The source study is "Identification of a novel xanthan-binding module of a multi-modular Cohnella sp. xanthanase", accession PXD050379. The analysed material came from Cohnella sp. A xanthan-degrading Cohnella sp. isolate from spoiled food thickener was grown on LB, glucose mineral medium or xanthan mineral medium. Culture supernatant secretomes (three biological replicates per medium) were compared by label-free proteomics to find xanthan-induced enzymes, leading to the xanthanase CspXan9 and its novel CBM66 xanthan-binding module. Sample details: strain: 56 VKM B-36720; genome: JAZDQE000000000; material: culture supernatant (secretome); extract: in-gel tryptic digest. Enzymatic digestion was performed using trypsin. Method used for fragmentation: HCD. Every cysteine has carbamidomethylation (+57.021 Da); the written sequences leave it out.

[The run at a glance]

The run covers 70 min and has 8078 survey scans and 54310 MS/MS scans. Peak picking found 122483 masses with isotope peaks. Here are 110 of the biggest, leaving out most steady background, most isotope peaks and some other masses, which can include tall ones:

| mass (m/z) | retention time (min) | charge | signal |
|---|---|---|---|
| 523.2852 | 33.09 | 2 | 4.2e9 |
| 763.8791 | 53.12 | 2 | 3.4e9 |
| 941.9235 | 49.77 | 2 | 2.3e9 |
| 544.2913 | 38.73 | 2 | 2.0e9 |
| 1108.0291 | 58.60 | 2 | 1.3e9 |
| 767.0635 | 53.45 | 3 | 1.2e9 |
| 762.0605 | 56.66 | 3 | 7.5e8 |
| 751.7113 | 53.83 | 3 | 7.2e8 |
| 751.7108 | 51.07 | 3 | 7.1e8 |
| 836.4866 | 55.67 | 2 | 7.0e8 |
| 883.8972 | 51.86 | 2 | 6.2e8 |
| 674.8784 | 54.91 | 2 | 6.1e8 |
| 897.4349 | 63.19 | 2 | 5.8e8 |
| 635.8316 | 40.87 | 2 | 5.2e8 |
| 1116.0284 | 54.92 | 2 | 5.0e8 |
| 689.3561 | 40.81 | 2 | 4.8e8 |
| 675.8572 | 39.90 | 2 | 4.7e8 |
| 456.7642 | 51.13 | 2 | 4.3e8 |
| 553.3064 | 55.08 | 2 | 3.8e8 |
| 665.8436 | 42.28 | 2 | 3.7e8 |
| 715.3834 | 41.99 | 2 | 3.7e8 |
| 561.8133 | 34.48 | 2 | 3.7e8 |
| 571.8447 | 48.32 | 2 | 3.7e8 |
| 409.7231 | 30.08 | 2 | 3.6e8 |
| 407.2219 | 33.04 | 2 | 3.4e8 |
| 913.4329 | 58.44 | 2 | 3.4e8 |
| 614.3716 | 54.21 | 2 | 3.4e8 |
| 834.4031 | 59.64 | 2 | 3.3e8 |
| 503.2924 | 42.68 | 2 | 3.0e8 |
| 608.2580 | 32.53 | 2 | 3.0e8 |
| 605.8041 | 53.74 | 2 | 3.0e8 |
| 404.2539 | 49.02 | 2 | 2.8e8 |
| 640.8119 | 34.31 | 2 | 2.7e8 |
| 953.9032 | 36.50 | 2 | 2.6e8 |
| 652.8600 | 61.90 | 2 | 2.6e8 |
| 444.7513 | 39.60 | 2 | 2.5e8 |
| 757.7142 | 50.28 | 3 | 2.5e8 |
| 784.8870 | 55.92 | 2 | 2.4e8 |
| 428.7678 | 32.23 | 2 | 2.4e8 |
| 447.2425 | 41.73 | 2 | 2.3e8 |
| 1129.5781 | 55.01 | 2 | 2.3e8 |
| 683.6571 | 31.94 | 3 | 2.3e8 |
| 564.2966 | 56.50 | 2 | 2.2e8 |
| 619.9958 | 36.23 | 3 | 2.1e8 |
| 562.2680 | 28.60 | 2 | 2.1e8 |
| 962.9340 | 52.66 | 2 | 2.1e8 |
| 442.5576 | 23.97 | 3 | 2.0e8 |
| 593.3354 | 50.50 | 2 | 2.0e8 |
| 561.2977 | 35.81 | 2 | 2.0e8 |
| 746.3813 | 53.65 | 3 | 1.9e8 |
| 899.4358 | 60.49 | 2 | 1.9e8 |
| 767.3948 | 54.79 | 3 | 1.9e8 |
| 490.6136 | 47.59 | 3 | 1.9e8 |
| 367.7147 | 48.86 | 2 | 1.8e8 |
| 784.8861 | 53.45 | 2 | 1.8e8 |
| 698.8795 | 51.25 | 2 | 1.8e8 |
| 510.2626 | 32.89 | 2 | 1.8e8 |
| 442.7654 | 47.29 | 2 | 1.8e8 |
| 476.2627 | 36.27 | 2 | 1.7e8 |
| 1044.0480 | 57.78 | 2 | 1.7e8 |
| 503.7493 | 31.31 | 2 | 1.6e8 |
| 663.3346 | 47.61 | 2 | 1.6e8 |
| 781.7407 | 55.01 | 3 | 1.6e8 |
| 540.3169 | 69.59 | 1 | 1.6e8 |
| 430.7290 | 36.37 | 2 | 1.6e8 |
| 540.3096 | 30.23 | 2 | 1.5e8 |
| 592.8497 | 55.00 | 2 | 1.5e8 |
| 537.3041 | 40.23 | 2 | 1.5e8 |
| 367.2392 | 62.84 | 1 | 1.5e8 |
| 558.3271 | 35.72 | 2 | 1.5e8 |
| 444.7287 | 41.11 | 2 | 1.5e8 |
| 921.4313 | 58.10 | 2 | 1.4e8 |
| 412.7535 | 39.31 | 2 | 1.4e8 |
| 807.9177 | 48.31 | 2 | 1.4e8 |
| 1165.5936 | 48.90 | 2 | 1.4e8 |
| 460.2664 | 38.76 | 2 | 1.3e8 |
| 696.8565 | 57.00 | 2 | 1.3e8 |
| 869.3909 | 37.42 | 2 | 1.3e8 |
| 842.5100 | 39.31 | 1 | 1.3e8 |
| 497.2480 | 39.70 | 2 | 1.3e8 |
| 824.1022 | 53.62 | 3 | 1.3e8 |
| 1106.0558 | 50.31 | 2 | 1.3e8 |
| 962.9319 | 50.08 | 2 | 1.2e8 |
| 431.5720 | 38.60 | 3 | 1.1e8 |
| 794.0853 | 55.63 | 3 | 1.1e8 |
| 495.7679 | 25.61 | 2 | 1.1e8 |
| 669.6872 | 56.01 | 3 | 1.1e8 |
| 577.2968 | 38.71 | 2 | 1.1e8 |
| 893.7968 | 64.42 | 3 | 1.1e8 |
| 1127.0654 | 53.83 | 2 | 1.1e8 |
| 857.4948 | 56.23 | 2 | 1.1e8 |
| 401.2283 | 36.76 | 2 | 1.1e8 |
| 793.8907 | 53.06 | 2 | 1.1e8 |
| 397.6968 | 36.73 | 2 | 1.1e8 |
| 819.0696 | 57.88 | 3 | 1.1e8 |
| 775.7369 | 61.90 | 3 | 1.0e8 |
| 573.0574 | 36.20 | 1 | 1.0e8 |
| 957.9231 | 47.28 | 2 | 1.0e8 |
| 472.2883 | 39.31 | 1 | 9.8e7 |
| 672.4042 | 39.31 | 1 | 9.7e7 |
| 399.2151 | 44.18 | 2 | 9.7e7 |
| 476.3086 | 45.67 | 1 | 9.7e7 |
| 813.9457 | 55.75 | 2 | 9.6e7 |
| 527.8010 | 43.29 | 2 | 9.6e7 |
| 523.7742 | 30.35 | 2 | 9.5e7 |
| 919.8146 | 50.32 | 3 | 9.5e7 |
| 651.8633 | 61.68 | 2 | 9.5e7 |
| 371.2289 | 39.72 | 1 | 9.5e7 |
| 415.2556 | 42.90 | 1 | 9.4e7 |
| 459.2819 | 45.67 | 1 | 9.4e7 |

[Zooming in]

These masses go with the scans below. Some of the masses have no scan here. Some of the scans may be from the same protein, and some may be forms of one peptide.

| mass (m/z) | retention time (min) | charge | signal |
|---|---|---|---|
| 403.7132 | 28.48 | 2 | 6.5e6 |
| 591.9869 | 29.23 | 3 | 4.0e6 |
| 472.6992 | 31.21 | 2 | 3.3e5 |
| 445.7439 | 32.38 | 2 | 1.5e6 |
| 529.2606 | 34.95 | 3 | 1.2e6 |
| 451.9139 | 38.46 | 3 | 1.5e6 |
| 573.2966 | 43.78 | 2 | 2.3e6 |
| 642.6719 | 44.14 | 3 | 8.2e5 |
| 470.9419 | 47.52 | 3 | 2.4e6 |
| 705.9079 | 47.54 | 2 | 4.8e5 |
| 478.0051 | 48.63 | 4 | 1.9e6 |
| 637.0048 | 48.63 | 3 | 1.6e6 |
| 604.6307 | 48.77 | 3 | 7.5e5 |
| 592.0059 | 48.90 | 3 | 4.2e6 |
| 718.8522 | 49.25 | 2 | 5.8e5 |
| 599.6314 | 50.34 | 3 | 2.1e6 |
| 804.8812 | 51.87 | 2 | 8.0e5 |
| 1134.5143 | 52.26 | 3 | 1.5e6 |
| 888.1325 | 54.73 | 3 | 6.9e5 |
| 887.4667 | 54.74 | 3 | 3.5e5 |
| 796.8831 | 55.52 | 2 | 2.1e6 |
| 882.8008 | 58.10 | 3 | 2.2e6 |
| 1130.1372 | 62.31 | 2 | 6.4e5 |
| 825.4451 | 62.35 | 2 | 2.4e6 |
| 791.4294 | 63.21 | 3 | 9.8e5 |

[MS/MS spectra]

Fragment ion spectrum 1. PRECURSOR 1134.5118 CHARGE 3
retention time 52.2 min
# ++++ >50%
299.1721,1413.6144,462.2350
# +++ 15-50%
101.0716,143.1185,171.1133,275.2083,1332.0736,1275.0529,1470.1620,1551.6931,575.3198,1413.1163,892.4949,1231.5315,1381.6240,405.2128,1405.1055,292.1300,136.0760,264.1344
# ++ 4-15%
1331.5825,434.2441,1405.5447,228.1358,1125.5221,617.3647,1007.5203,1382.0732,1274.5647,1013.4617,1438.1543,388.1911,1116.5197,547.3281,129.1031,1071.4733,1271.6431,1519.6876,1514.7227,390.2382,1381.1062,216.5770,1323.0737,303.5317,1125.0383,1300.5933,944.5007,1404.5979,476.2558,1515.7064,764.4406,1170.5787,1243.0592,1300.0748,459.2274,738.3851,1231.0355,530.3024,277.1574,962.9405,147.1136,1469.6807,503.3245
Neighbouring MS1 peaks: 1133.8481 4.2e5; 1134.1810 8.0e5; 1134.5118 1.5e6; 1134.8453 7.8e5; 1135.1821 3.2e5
Suggested sequence: AVQYLYNSGSEYTFM(ox)DN(deam)ETYDQFNLDKK picked at isotope +1 [65%]; else AVQYLYNSGSEYTFM(ox)DNETYDQFNLDKK picked at isotope +2 [15%]; else AVQYLYN(deam)SGSEYTFM(ox)DNETYDQFNLDKK picked at isotope +1 [10%]
Deamidation and a 13C precursor both add about 1 Da.
Source protein: Elongation factor P (efp, A0ABT6TEU2, Cohnella hashimotonis)
Fragment annotation, taking the likeliest candidate: 299.1721: b3; 1413.6144: y23^2; 462.2350: b4; 101.0716: immonium Q; 143.1185: a2; 171.1133: b2; 275.2083: y2; 1332.0736: y22^2; 1275.0529: y21^2; 1470.1620: y24^2; 1551.6931: y25^2; 575.3198: b5; 892.4949: y7; 1231.5315: y20^2; 405.2128: internal-QYL; 1405.1055: y23-17^2; 292.1300: internal-QY; 136.0760: immonium Y; 264.1344: internal-QY-28; 434.2441: a4; 228.1358: internal-VQ; 617.3647: y5; 1007.5203: y8; 1013.4617: y16^2; 547.3281: a5; 129.1031: y1-18; 1271.6431: y10; 390.2382: y3; 1323.0737: y22-18^2; 1404.5979: y23-18^2; 1515.7064: y12; 764.4406: y6; 1170.5787: y9; 1300.0748: y22-64^2; 738.3851: b6; 277.1574: internal-YL; 962.9405: y15^2; 147.1136: y1; 503.3245: y4

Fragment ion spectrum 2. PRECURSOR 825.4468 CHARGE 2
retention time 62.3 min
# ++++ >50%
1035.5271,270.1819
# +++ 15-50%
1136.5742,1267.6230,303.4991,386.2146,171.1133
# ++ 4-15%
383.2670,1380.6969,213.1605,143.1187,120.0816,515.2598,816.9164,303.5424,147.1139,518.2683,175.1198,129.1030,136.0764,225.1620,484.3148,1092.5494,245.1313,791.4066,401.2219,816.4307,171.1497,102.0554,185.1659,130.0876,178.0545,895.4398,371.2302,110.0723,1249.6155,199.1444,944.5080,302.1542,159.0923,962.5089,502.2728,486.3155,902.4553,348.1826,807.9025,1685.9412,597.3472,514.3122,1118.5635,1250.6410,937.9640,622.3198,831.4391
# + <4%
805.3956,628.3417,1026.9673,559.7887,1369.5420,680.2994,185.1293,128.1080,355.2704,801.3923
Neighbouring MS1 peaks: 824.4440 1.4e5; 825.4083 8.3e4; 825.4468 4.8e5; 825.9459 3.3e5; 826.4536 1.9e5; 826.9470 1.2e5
Suggested sequence: GIVLMTPFYLEPNR [99%]
Source protein: SGNH/GDSL hydrolase family protein (KB449_15995, A0ABT6TI22, Cohnella hashimotonis)
Fragment annotation: 1035.5271: y8; 270.1819: b3; 1136.5742: y9; 1267.6230: y10; 386.2146: y3; 171.1133: b2; 383.2670: b4; 1380.6969: y11; 213.1605: internal-IV; 143.1187: a2; 120.0816: immonium F; 515.2598: y4; 518.2683: y8^2; 175.1198: y1; 136.0764: immonium Y; 245.1313: internal-LM; 791.4066: y6; 816.4307: prec-18^2; 102.0554: immonium E; 185.1659: internal-IV-28; 1249.6155: y10-18; 486.3155: a5; 597.3472: b6-18; 514.3122: b5; 1118.5635: y9-18; 628.3417: y5; 559.7887: y9-18^2; 355.2704: a4

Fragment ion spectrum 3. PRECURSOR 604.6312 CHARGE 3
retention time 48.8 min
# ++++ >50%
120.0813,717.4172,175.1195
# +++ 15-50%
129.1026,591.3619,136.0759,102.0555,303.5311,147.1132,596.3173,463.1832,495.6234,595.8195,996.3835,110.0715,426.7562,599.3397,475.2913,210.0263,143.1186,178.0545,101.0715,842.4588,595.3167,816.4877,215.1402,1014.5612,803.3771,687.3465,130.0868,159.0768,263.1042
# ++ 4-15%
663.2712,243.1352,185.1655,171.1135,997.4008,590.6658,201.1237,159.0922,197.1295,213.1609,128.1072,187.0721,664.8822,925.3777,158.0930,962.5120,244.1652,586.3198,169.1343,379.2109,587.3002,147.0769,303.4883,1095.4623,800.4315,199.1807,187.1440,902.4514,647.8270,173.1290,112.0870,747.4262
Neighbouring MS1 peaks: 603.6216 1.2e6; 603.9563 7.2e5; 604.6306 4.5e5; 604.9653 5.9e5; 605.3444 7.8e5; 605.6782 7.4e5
Suggested sequence: M(ox)KEEEFDAVIETNLK [85%]
Source protein: 3-oxoacyl-[acyl-carrier-protein] reductase (fabG, A0ABT6THG8, Cohnella hashimotonis)
Fragment annotation: 120.0813: immonium F; 717.4172: y6; 129.1026: y1-18; 102.0555: immonium E; 147.1132: y1; 463.1832: b7^2; 996.3835: b8; 475.2913: y4; 816.4877: y7; 130.0868: y1-17; 663.2712: b5; 925.3777: b7; 586.3198: y5-18; 587.3002: y5-17; 1095.4623: b9

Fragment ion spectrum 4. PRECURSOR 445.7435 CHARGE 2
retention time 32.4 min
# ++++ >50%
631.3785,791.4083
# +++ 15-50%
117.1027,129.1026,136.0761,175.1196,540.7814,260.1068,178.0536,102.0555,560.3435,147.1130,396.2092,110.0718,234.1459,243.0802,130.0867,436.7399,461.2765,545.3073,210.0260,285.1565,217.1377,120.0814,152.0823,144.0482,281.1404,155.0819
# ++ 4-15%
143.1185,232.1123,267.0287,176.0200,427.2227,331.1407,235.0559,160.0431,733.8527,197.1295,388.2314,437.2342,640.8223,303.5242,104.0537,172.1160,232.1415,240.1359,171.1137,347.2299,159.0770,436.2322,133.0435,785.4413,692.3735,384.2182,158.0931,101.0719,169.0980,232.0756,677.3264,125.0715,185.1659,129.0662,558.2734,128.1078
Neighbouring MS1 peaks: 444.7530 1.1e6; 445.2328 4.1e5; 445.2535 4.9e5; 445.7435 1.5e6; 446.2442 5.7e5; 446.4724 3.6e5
Suggested sequence: VCAVNLSK [99%]
Source protein: Aspartate ammonia-lyase (aspA, A0ABT6TGX1, Cohnella hashimotonis)
Fragment annotation: 631.3785: y6; 791.4083: y7; 129.1026: y1-18; 260.1068: b2; 560.3435: y5; 147.1130: y1; 396.2092: y7^2; 234.1459: y2; 130.0867: y1-17; 436.7399: prec-18^2; 461.2765: y4; 285.1565: internal-AVN; 232.1123: a2; 331.1407: b3; 437.2342: prec-17^2; 347.2299: y3; 133.0435: immonium C(cam)

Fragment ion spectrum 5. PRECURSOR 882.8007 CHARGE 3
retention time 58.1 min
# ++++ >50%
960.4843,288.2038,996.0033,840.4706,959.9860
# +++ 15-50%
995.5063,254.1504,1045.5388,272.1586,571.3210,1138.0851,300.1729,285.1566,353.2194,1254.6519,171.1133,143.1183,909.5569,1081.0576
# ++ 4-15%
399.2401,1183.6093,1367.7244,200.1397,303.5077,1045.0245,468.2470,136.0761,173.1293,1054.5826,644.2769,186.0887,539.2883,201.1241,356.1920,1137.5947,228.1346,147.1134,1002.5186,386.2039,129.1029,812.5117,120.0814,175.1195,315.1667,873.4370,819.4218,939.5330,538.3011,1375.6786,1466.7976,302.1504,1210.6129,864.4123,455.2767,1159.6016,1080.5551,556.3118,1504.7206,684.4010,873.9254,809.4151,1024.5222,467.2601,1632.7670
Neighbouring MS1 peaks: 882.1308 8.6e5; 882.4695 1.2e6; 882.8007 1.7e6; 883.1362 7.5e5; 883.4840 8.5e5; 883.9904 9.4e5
Suggested sequence: GITVNAVAPGFIETDMTDKLPADLR picked at isotope +2 [99%]
Source protein: 3-oxoacyl-[acyl-carrier-protein] reductase (fabG, A0ABT6THG8, Cohnella hashimotonis)
Fragment annotation: 960.4843: y17^2+i; 288.2038: y2; 996.0033: y18^2+i; 959.9860: y17^2; 995.5063: y18^2; 254.1504: b3-18; 272.1586: b3; 571.3210: y5; 285.1566: internal-VNA; 353.2194: b4-18; 171.1133: b2; 143.1183: a2; 1081.0576: y20^2+i; 1045.0245: y19^2; 468.2470: b5-17; 173.1293: internal-TV-28; 186.0887: internal-NA; 539.2883: b6-17; 201.1241: internal-TV; 356.1920: internal-NAVA; 1137.5947: y21^2; 386.2039: y3-17; 812.5117: y7; 120.0814: immonium F; 175.1195: y1; 315.1667: internal-TVN; 538.3011: b6-18; 1375.6786: y12; 302.1504: internal-PGF; 1159.6016: y10; 1080.5551: y20^2; 556.3118: b6; 1504.7206: y13; 684.4010: y6; 809.4151: y14^2; 467.2601: b5-18

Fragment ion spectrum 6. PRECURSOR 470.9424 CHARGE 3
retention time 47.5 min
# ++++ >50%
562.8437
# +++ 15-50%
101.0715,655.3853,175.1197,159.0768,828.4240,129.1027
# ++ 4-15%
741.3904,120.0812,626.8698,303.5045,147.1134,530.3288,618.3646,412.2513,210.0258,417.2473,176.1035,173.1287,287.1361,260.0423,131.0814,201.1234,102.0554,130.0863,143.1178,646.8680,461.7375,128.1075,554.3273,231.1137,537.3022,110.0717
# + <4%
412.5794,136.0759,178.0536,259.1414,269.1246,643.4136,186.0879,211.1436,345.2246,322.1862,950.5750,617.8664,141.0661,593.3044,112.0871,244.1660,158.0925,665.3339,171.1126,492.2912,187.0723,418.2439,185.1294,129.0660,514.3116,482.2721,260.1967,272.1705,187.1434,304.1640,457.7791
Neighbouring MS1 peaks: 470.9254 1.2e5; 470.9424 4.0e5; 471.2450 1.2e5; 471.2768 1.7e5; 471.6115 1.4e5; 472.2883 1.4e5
Suggested sequence: TGQPIRDIILER [99%]
Source protein: Aspartate ammonia-lyase (aspA, A0ABT6TGX1, Cohnella hashimotonis)
Fragment annotation: 562.8437: y9^2; 101.0715: immonium Q; 655.3853: y11^2; 175.1197: y1; 159.0768: b2; 626.8698: y10^2; 530.3288: y4; 618.3646: y10-17^2; 417.2473: y3; 287.1361: b3; 131.0814: a2; 102.0554: immonium E; 646.8680: y11-17^2; 554.3273: b10^2; 259.1414: a3; 269.1246: b3-18; 643.4136: y5; 186.0879: internal-GQ; 211.1436: internal-PI; 617.8664: y10-18^2; 141.0661: b2-18; 112.0871: immonium R-17; 158.0925: y1-17; 514.3116: y8^2; 482.2721: internal-PIRD; 304.1640: y2; 457.7791: y7^2

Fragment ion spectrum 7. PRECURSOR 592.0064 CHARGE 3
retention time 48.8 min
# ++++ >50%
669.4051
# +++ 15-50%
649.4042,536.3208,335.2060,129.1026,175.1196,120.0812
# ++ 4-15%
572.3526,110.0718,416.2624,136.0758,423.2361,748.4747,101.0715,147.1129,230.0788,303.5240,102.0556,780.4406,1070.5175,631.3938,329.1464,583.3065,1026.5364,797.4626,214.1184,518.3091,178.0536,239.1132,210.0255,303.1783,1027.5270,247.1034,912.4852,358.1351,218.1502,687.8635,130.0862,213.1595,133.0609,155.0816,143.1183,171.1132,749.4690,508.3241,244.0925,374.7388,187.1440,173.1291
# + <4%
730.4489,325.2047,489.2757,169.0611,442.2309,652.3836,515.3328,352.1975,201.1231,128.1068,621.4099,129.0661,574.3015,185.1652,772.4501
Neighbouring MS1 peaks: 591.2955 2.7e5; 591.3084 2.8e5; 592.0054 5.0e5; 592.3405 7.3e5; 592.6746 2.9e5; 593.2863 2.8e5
Suggested sequence: HTIAILVNDQPGVLQR [99%]
Source protein: Acetolactate synthase small subunit (ilvN, A0ABT6TMW6, Cohnella hashimotonis)
Fragment annotation: 669.4051: y6; 649.4042: b6; 536.3208: b5; 335.2060: y6^2; 175.1196: y1; 572.3526: y5; 110.0718: immonium H; 416.2624: y3; 423.2361: b4; 748.4747: b7; 101.0715: immonium Q; 230.0788: internal-ND; 780.4406: y7-17; 631.3938: b6-18; 329.1464: internal-VND; 1026.5364: y9; 797.4626: y7; 214.1184: internal-VN; 518.3091: b5-18; 239.1132: b2; 303.1783: y2; 912.4852: y8; 358.1351: internal-NDQ; 213.1595: internal-LV; 155.0816: internal-PG; 508.3241: a5; 244.0925: internal-DQ; 374.7388: b7^2; 325.2047: b6^2; 489.2757: b9^2; 442.2309: internal-LVND; 652.3836: y6-17; 515.3328: y4; 352.1975: b3; 621.4099: a6; 185.1652: internal-LV-28

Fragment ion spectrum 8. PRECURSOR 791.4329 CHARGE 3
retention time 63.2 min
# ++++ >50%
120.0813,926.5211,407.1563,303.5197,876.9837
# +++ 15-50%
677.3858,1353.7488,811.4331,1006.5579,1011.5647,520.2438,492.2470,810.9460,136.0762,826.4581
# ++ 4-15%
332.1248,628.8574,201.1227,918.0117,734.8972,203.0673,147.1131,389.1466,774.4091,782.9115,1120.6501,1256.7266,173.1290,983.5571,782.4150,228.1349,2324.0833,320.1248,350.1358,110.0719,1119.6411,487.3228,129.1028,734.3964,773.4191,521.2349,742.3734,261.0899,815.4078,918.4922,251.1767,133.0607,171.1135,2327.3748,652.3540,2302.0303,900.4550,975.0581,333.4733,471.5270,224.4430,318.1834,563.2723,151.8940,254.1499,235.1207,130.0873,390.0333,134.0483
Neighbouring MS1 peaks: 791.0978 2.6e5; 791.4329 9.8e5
Suggested sequence: DSFGIVTALNPHLGYEVAAGLVK picked at isotope +1 [99%]
Source protein: Aspartate ammonia-lyase (aspA, A0ABT6TGX1, Cohnella hashimotonis)
Fragment annotation: 120.0813: immonium F; 926.5211: y18^2; 407.1563: b4; 876.9837: y17^2; 677.3858: y13^2; 1353.7488: y13; 1006.5579: y10; 1011.5647: y20^2; 520.2438: b5; 492.2470: a5; 136.0762: immonium Y; 826.4581: y16^2; 332.1248: b3-18; 628.8574: y12^2; 201.1227: internal-VT; 918.0117: y18-17^2; 734.8972: y14^2+i; 203.0673: b2; 147.1131: y1; 389.1466: b4-18; 782.9115: y15-17^2+i; 1120.6501: y11+i; 173.1290: internal-VT-28; 782.4150: y15-17^2; 228.1349: internal-LN; 350.1358: b3; 110.0719: immonium H; 1119.6411: y11; 487.3228: y5; 129.1028: y1-18; 734.3964: y14^2; 171.1135: internal-GI; 318.1834: internal-FGI; 235.1207: internal-PH; 130.0873: y1-17

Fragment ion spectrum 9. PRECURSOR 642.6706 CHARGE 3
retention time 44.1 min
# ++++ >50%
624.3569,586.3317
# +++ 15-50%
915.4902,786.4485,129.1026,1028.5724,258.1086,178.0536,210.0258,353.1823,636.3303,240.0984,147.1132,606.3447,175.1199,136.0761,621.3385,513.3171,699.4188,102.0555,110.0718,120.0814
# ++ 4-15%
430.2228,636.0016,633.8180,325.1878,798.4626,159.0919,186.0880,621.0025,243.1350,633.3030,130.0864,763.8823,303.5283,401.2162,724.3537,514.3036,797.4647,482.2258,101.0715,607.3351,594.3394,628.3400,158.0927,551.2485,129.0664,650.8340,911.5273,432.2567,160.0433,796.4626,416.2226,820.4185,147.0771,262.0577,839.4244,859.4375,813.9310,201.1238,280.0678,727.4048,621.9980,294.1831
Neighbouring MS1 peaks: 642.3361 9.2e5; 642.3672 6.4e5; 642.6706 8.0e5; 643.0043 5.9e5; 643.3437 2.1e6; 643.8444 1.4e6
Suggested sequence: WGPRPQHVQDVM(ox)IAFK picked at isotope +1 [85%]
Source protein: Thioredoxin family protein (KB449_21570, A0ABT6TLE8, Cohnella hashimotonis)
Fragment annotation: 129.1026: y1-18; 353.1823: b6-17^2; 636.3303: prec-18^3; 147.1132: y1; 621.3385: prec-64^3+i; 110.0718: immonium H; 120.0814: immonium F; 430.2228: b7^2; 159.0919: immonium W; 621.0025: prec-64^3; 130.0864: y1-17; 724.3537: b12^2; 101.0715: immonium Q; 650.8340: b11^2; 859.4375: b7; 294.1831: y2

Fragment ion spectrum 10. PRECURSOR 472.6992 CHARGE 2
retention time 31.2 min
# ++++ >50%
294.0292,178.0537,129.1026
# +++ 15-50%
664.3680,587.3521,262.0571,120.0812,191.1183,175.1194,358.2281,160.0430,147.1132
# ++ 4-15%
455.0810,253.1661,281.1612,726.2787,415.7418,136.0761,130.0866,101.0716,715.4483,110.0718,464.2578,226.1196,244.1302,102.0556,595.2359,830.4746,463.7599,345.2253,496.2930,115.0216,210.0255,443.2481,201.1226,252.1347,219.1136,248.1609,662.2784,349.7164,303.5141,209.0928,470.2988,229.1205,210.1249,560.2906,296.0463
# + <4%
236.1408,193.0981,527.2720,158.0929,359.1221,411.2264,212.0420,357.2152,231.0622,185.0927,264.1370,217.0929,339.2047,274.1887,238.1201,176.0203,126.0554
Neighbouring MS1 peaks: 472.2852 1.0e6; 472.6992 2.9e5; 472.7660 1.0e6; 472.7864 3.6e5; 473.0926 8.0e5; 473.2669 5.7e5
Suggested sequence: AFMDGM(ox)EK [85%]
Source protein: Thioredoxin family protein (KB449_21570, A0ABT6TLE8, Cohnella hashimotonis)
Fragment annotation: 129.1026: y1-18; 120.0812: immonium F; 191.1183: a2; 147.1132: y1; 726.2787: y6; 130.0866: y1-17; 102.0556: immonium E; 595.2359: y5; 219.1136: b2; 662.2784: y6-64

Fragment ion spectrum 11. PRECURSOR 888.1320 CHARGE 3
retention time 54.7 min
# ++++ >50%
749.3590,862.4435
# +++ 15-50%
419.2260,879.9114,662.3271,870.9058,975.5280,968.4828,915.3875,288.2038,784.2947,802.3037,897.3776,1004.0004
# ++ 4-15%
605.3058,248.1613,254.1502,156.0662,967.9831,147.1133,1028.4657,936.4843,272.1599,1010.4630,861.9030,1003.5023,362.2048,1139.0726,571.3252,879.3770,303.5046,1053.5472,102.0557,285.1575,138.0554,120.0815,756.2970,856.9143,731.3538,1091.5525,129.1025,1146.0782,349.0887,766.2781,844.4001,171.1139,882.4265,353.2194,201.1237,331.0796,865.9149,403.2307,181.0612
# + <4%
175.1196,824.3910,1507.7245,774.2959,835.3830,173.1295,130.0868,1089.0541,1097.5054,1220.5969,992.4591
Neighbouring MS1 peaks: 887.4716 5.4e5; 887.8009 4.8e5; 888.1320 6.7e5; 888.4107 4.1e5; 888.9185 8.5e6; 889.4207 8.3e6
Suggested sequence: GITVNAVAPGFIETDM(ox)TDKLPADLR picked at isotope +2 [65%]; else GITVN(deam)AVAPGFIETDM(ox)TDKLPADLR picked at isotope +1 [15%]; else GITVNAVAP(ox)GFIETDMTDKLPADLR picked at isotope +2 [5%]
Source protein: 3-oxoacyl-[acyl-carrier-protein] reductase (fabG, A0ABT6THG8, Cohnella hashimotonis)
Fragment annotation, taking the likeliest candidate: 968.4828: y17^2+i; 288.2038: y2; 1004.0004: y18^2+i; 254.1502: b3-18; 967.9831: y17^2; 272.1599: b3; 1003.5023: y18^2; 571.3252: y5; 102.0557: immonium E; 120.0815: immonium F; 171.1139: b2; 882.4265: y15-17^2; 353.2194: b4-18; 403.2307: y3; 175.1196: y1

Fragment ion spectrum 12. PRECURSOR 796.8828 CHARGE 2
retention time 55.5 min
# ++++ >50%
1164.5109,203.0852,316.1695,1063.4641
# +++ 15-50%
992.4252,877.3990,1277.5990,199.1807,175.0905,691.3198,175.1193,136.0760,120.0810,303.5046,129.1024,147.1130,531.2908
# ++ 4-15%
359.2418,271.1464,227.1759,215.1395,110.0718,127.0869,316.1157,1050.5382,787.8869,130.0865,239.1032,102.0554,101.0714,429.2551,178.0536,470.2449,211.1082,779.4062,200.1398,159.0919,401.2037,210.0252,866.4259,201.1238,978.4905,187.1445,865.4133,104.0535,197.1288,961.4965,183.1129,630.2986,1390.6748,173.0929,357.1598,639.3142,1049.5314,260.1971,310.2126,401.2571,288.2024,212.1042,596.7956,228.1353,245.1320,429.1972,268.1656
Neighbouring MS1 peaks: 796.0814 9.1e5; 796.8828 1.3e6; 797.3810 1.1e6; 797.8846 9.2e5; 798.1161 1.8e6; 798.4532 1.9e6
Suggested sequence: AMIITADWCGDALR [99%]
Source protein: Thioredoxin family protein (KB449_21570, A0ABT6TLE8, Cohnella hashimotonis)
Fragment annotation: 1164.5109: y10; 203.0852: b2; 316.1695: b3; 1063.4641: y9; 992.4252: y8; 877.3990: y7; 1277.5990: y11; 199.1807: internal-II-28; 175.0905: a2; 691.3198: y6; 175.1193: y1; 531.2908: y5; 359.2418: y3; 227.1759: internal-II; 215.1395: internal-IT; 429.2551: b4; 159.0919: immonium W; 401.2037: internal-ITAD; 187.1445: internal-IT-28; 104.0535: immonium M; 197.1288: internal-IT-18; 630.2986: y11-18^2; 1390.6748: y12; 173.0929: internal-TA; 401.2571: a4; 288.2024: y2; 245.1320: internal-MI

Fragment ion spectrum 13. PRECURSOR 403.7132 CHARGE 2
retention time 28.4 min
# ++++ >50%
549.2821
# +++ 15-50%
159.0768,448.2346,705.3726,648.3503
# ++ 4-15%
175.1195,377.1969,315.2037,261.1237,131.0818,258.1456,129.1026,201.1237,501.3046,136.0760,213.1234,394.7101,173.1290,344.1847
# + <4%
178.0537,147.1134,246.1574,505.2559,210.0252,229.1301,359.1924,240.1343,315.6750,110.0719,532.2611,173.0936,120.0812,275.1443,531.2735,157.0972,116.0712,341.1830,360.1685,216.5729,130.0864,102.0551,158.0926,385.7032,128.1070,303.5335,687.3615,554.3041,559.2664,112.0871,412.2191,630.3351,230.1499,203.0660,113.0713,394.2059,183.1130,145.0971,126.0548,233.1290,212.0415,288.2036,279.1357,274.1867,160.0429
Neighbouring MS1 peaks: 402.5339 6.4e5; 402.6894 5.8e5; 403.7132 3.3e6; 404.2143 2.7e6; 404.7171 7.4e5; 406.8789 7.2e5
Suggested sequence: TGVTAMAR [99%]
Source protein: Acetolactate synthase small subunit (ilvN, A0ABT6TMW6, Cohnella hashimotonis)
Fragment annotation: 549.2821: y5; 159.0768: b2; 448.2346: y4; 705.3726: y7; 648.3503: y6; 175.1195: y1; 377.1969: y3; 131.0818: a2; 258.1456: b3; 129.1026: internal-GV-28; 201.1237: internal-VT; 394.7101: prec-18^2; 173.1290: internal-VT-28; 344.1847: y7-18^2; 246.1574: y2; 229.1301: y2-17; 359.1924: b4; 240.1343: b3-18; 315.6750: y6-18^2; 532.2611: y5-17; 173.0936: internal-TA; 275.1443: y5^2; 531.2735: y5-18; 157.0972: internal-GV; 341.1830: b4-18; 360.1685: y3-17; 158.0926: y1-17; 687.3615: y7-18; 112.0871: immonium R-17; 412.2191: b5-18; 630.3351: y6-18; 230.1499: a3; 183.1130: internal-VT-18; 145.0971: internal-TA-28

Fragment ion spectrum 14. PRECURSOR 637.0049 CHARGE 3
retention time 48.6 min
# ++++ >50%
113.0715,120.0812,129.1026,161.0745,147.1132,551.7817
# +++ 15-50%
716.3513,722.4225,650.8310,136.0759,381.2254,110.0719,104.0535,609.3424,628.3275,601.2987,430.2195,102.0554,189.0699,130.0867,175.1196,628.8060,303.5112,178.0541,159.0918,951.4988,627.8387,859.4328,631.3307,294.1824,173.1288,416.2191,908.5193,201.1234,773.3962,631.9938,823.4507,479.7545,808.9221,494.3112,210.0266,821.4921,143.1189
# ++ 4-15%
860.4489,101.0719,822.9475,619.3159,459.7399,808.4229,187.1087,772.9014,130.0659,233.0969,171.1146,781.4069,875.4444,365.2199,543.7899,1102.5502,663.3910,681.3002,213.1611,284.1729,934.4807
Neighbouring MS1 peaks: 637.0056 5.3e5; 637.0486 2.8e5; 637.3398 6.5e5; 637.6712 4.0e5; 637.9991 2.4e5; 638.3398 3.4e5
Suggested sequence: WGPRPQHVQDVMIAFK [99%]
Source protein: Thioredoxin family protein (KB449_21570, A0ABT6TLE8, Cohnella hashimotonis)
Fragment annotation: 120.0812: immonium F; 129.1026: y1-18; 147.1132: y1; 716.3513: b12^2; 650.8310: b11^2; 110.0719: immonium H; 104.0535: immonium M; 609.3424: y5; 601.2987: b10^2; 430.2195: b7^2; 130.0867: y1-17; 159.0918: immonium W; 951.4988: y8; 859.4328: b7; 631.3307: prec-17^3; 294.1824: y2; 773.3962: b13^2+i; 823.4507: y7; 479.7545: b8^2; 808.9221: b14^2+i; 101.0719: immonium Q; 808.4229: b14^2; 772.9014: b13^2; 365.2199: y3; 543.7899: b9^2; 934.4807: y8-17

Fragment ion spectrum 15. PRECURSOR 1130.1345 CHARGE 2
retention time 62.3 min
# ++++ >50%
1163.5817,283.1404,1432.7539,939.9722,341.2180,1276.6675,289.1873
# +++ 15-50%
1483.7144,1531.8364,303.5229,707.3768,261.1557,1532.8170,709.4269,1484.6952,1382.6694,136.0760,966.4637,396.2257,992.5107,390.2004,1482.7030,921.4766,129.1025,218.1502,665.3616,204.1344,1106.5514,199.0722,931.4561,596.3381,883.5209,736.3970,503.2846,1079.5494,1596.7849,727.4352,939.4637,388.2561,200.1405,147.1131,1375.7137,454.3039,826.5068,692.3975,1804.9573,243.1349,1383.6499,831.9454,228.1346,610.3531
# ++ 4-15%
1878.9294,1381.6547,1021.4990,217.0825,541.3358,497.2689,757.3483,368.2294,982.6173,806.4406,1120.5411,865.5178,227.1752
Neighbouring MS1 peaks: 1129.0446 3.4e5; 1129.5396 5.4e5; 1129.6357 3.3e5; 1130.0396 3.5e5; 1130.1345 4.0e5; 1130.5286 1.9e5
Suggested sequence: IINISSVVGVLGNAGQANYVAAK picked at isotope +1 [99%]
Source protein: 3-oxoacyl-[acyl-carrier-protein] reductase (fabG, A0ABT6THG8, Cohnella hashimotonis)
Fragment annotation: 1163.5817: y12; 1432.7539: y15; 341.2180: b3; 1276.6675: y13; 289.1873: y3; 1531.8364: y16; 709.4269: b7-18; 136.0760: immonium Y; 992.5107: y10; 921.4766: y9; 129.1025: y1-18; 218.1502: y2; 665.3616: y6; 1106.5514: y11; 883.5209: b9; 736.3970: y7; 727.4352: b7; 388.2561: y4; 200.1405: y2-18; 147.1131: y1; 454.3039: b4; 826.5068: b8; 1804.9573: y19; 228.1346: internal-IN; 610.3531: b6-18; 541.3358: b5; 865.5178: b9-18; 227.1752: b2

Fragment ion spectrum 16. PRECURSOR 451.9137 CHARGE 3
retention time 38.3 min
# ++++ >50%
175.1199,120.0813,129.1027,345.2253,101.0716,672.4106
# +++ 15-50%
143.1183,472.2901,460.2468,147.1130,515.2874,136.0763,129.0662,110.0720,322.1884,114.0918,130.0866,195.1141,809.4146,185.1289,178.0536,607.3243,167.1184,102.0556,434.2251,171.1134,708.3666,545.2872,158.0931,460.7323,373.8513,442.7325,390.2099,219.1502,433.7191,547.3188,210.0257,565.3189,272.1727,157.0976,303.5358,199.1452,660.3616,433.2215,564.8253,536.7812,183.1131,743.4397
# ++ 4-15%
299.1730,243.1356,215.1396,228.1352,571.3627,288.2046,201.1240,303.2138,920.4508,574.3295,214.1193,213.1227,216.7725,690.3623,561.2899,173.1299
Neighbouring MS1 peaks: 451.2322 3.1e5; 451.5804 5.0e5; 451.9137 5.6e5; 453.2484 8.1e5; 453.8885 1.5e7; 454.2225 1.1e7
Suggested sequence: none found

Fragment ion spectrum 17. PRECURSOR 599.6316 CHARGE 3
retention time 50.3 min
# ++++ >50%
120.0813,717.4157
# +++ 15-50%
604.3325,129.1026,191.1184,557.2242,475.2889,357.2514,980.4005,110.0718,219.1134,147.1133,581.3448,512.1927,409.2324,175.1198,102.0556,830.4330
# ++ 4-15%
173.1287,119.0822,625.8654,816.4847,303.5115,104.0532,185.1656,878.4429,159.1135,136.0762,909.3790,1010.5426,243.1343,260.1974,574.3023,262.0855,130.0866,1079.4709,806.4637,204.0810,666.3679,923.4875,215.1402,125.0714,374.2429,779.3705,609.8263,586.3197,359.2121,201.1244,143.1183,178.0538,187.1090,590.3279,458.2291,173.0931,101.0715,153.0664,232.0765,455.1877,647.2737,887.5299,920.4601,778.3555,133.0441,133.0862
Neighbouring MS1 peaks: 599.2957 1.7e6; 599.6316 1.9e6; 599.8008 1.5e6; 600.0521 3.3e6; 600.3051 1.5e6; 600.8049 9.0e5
Suggested sequence: MKEEEFDAVIETNLK picked at isotope +1 [99%]
Source protein: 3-oxoacyl-[acyl-carrier-protein] reductase (fabG, A0ABT6THG8, Cohnella hashimotonis)
Fragment annotation: 120.0813: immonium F; 717.4157: y6; 604.3325: y5; 129.1026: y1-18; 475.2889: y4; 980.4005: b8; 147.1133: y1; 102.0556: immonium E; 816.4847: y7; 104.0532: immonium M; 243.1343: internal-IE; 260.1974: y2; 130.0866: y1-17; 1079.4709: b9; 215.1402: internal-IE-28; 374.2429: y3; 586.3197: y5-18; 359.2121: y6^2; 458.2291: internal-IETN; 455.1877: b7^2; 647.2737: b5; 887.5299: y8

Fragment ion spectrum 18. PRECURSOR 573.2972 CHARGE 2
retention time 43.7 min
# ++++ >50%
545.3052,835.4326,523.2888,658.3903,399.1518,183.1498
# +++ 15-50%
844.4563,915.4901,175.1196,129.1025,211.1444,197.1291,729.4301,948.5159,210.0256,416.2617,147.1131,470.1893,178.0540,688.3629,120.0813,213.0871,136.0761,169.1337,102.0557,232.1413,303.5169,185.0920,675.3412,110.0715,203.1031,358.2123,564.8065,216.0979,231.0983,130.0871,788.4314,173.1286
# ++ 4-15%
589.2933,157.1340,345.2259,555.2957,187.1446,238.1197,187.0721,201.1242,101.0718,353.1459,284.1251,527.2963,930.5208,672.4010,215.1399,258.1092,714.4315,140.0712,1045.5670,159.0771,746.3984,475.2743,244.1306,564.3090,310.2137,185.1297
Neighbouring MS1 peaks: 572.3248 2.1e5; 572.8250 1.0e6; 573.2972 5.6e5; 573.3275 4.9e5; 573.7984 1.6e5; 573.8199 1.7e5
Suggested sequence: ETADAIEALGR [99%]
Source protein: 3-oxoacyl-[acyl-carrier-protein] reductase (fabG, A0ABT6THG8, Cohnella hashimotonis)
Fragment annotation: 545.3052: y5; 658.3903: y6; 399.1518: b4-18; 844.4563: y8; 915.4901: y9; 175.1196: y1; 729.4301: y7; 416.2617: y4; 470.1893: b5-18; 213.0871: b2-18; 102.0557: a1; 232.1413: y2; 203.1031: a2; 231.0983: b2; 345.2259: y3; 284.1251: b3-18; 527.2963: y5-18; 258.1092: internal-ADA

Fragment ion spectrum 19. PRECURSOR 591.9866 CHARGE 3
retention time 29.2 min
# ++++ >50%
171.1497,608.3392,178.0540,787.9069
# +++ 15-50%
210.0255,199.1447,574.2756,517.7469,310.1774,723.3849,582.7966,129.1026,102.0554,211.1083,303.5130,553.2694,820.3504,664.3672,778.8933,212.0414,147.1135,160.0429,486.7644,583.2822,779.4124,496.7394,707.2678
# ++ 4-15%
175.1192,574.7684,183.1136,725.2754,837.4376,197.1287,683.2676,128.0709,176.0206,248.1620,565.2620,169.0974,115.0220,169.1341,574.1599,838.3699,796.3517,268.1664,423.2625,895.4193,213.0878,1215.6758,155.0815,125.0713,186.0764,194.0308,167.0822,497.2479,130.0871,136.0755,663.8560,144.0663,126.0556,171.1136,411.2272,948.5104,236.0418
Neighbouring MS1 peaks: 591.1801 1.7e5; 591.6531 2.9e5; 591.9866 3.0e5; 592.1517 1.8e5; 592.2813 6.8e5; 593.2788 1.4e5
Suggested sequence: VVETEPGIKGNTATGATK picked at isotope +1 [90%]
Source protein: Elongation factor P (efp, A0ABT6TEU2, Cohnella hashimotonis)
Fragment annotation: 171.1497: a2; 608.3392: y13^2; 787.9069: y16^2; 199.1447: b2; 310.1774: b3-18; 723.3849: y15^2; 129.1026: y1-18; 102.0554: immonium E; 778.8933: y16-18^2; 147.1135: y1; 837.4376: y17^2; 248.1620: y2; 268.1664: internal-PGI; 1215.6758: y13; 130.0871: y1-17; 663.8560: y14-18^2; 411.2272: b4-18; 948.5104: y10

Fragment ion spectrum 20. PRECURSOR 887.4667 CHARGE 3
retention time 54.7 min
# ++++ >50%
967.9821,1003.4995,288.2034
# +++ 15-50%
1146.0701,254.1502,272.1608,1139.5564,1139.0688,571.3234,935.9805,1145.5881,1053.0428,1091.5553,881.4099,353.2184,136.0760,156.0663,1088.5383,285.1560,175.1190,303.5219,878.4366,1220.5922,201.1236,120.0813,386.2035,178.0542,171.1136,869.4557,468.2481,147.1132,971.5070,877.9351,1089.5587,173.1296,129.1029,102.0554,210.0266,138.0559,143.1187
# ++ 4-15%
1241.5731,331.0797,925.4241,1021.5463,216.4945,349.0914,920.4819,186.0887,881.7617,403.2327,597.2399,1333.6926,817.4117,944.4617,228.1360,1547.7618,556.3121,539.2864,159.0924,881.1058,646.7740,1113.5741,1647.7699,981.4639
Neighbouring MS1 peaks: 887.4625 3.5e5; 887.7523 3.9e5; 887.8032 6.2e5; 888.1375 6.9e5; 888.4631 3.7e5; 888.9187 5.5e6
Suggested sequence: GITVNAVAPGFIETDM(ox)TDKLPADLR [99%]
Source protein: 3-oxoacyl-[acyl-carrier-protein] reductase (fabG, A0ABT6THG8, Cohnella hashimotonis)
Fragment annotation: 967.9821: y17^2; 1003.4995: y18^2; 288.2034: y2; 254.1502: b3-18; 272.1608: b3; 571.3234: y5; 935.9805: y17-64^2; 1145.5881: y21^2; 1053.0428: y19^2; 353.2184: b4-18; 1088.5383: y20^2; 285.1560: internal-VNA; 175.1190: y1; 201.1236: internal-TV; 120.0813: immonium F; 386.2035: y3-17; 171.1136: b2; 468.2481: b5-17; 971.5070: y18-64^2; 173.1296: internal-TV-28; 102.0554: immonium E; 143.1187: a2; 186.0887: internal-NA; 403.2327: y3; 817.4117: y14^2; 556.3121: b6; 539.2864: b6-17; 1113.5741: y21-64^2

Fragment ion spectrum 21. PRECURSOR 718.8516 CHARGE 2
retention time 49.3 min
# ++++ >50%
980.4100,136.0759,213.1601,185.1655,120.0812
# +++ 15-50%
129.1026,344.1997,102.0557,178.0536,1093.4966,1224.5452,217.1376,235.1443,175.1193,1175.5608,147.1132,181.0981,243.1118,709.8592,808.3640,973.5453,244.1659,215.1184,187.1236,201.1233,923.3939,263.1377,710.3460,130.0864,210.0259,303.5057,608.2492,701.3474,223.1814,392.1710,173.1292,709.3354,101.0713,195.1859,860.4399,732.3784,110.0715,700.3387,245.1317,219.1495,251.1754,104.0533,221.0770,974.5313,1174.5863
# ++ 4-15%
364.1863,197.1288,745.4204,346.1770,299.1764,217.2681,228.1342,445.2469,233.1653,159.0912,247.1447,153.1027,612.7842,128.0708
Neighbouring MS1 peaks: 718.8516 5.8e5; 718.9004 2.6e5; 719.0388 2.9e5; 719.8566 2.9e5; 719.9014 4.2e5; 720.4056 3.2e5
Suggested sequence: LVMIGDSITDCGR [99%]
Source protein: SGNH/GDSL hydrolase family protein (KB449_15995, A0ABT6TI22, Cohnella hashimotonis)
Fragment annotation: 980.4100: y9; 213.1601: b2; 185.1655: a2; 344.1997: b3; 1093.4966: y10; 1224.5452: y11; 175.1193: y1; 808.3640: y7; 923.3939: y8; 710.3460: prec-17^2; 608.2492: y5; 392.1710: y3; 104.0533: immonium M

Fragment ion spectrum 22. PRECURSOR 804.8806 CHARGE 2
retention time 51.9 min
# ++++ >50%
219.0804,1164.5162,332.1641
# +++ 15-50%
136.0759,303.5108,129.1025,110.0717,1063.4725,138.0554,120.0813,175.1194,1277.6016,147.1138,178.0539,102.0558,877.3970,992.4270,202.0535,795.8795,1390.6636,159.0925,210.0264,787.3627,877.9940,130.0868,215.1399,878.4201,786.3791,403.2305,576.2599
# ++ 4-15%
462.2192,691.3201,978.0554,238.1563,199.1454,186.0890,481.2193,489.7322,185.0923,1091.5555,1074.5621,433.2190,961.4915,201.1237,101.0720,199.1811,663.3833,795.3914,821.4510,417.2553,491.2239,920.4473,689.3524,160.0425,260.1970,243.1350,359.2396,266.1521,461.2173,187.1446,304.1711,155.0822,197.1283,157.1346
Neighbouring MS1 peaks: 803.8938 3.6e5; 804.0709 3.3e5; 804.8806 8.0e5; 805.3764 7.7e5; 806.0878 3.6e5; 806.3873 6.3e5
Relative to scan 12, this peptide measures about 16.00 Da heavier. Recurring here: scan 12's y3, y6, y7, y8, y9, y10, y11 and y12. Shifted by that mass: that scan's b2 to 219.0804, b3 to 332.1641.
Suggested sequence: AM(ox)IITADWCGDALR [99%]
Source protein: Thioredoxin family protein (KB449_21570, A0ABT6TLE8, Cohnella hashimotonis)
Fragment annotation: 219.0804: b2; 1164.5162: y10; 332.1641: b3; 1063.4725: y9; 175.1194: y1; 1277.6016: y11; 877.3970: y7; 992.4270: y8; 795.8795: prec-18^2; 1390.6636: y12; 159.0925: immonium W; 691.3201: y6; 359.2396: y3; 304.1711: a3; 155.0822: b2-64

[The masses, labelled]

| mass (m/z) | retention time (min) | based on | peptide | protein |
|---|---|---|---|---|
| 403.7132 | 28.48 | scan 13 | TGVTAMAR | ilvN |
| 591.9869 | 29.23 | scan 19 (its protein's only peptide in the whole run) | VVETEPGIKGNTATGATK picked at isotope +1 | efp (rests on one peptide) |
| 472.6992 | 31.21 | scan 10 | AFMDGM(ox)EK | Thioredoxin family protein (A0ABT6TLE8) |
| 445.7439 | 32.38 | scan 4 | VCAVNLSK | aspA |
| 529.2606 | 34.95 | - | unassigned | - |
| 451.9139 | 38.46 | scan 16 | unassigned | - |
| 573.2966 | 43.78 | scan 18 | ETADAIEALGR | fabG |
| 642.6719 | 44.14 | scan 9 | WGPRPQHVQDVM(ox)IAFK picked at isotope +1 | Thioredoxin family protein (A0ABT6TLE8) |
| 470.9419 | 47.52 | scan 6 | TGQPIRDIILER | aspA |
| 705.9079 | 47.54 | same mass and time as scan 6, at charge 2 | TGQPIRDIILER | aspA |
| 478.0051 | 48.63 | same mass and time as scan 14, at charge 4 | WGPRPQHVQDVMIAFK | Thioredoxin family protein (A0ABT6TLE8) |
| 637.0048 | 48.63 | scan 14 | WGPRPQHVQDVMIAFK | Thioredoxin family protein (A0ABT6TLE8) |
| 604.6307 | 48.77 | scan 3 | M(ox)KEEEFDAVIETNLK | fabG |
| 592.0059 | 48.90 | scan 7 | HTIAILVNDQPGVLQR | ilvN |
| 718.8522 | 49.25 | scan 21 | LVMIGDSITDCGR | SGNH/GDSL hydrolase family protein (A0ABT6TI22) |
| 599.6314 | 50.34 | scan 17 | MKEEEFDAVIETNLK picked at isotope +1 | fabG |
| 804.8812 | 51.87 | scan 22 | AM(ox)IITADWCGDALR | Thioredoxin family protein (A0ABT6TLE8) |
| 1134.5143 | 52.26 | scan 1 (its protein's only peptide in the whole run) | AVQYLYNSGSEYTFM(ox)DN(deam)ETYDQFNLDKK picked at isotope +1 (uncertain) | efp (rests on one peptide) |
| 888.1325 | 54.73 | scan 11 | GITVNAVAPGFIETDM(ox)TDKLPADLR picked at isotope +2 (modification uncertain) | fabG |
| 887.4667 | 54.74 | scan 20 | GITVNAVAPGFIETDM(ox)TDKLPADLR | fabG |
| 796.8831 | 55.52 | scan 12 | AMIITADWCGDALR | Thioredoxin family protein (A0ABT6TLE8) |
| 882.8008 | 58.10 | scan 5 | GITVNAVAPGFIETDMTDKLPADLR picked at isotope +2 | fabG |
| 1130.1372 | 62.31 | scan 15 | IINISSVVGVLGNAGQANYVAAK picked at isotope +1 | fabG |
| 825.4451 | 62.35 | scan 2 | GIVLMTPFYLEPNR | SGNH/GDSL hydrolase family protein (A0ABT6TI22) |
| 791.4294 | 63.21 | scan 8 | DSFGIVTALNPHLGYEVAAGLVK picked at isotope +1 | aspA |

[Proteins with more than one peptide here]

- Scans 1 and 19: 2 peptides of Elongation factor P (efp, A0ABT6TEU2, Cohnella hashimotonis). These scans cover residues 69-96 and 133-150 of its 185 residues.
- Scans 2 and 21: 2 peptides of SGNH/GDSL hydrolase family protein (KB449_15995, A0ABT6TI22, Cohnella hashimotonis). These scans cover residues 9-21 and 130-143 of its 222 residues.
- Scans 3, 5, 11, 15, 17, 18 and 20: 4 peptides of 3-oxoacyl-[acyl-carrier-protein] reductase (fabG, A0ABT6THG8, Cohnella hashimotonis). These scans cover residues 48-58, 105-119, 140-162 and 180-204 of its 250 residues.
- Scans 4, 6 and 8: 3 peptides of Aspartate ammonia-lyase (aspA, A0ABT6TGX1, Cohnella hashimotonis). These scans cover residues 281-288, 402-424 and 429-440 of its 474 residues.
- Scans 7 and 13: 2 peptides of Acetolactate synthase small subunit (ilvN, A0ABT6TMW6, Cohnella hashimotonis). These scans cover residues 5-20 and 151-158 of its 162 residues.
- Scans 9, 10, 12, 14 and 22: 3 peptides of Thioredoxin family protein (KB449_21570, A0ABT6TLE8, Cohnella hashimotonis). These scans cover residues 17-24, 58-71 and 126-141 of its 188 residues.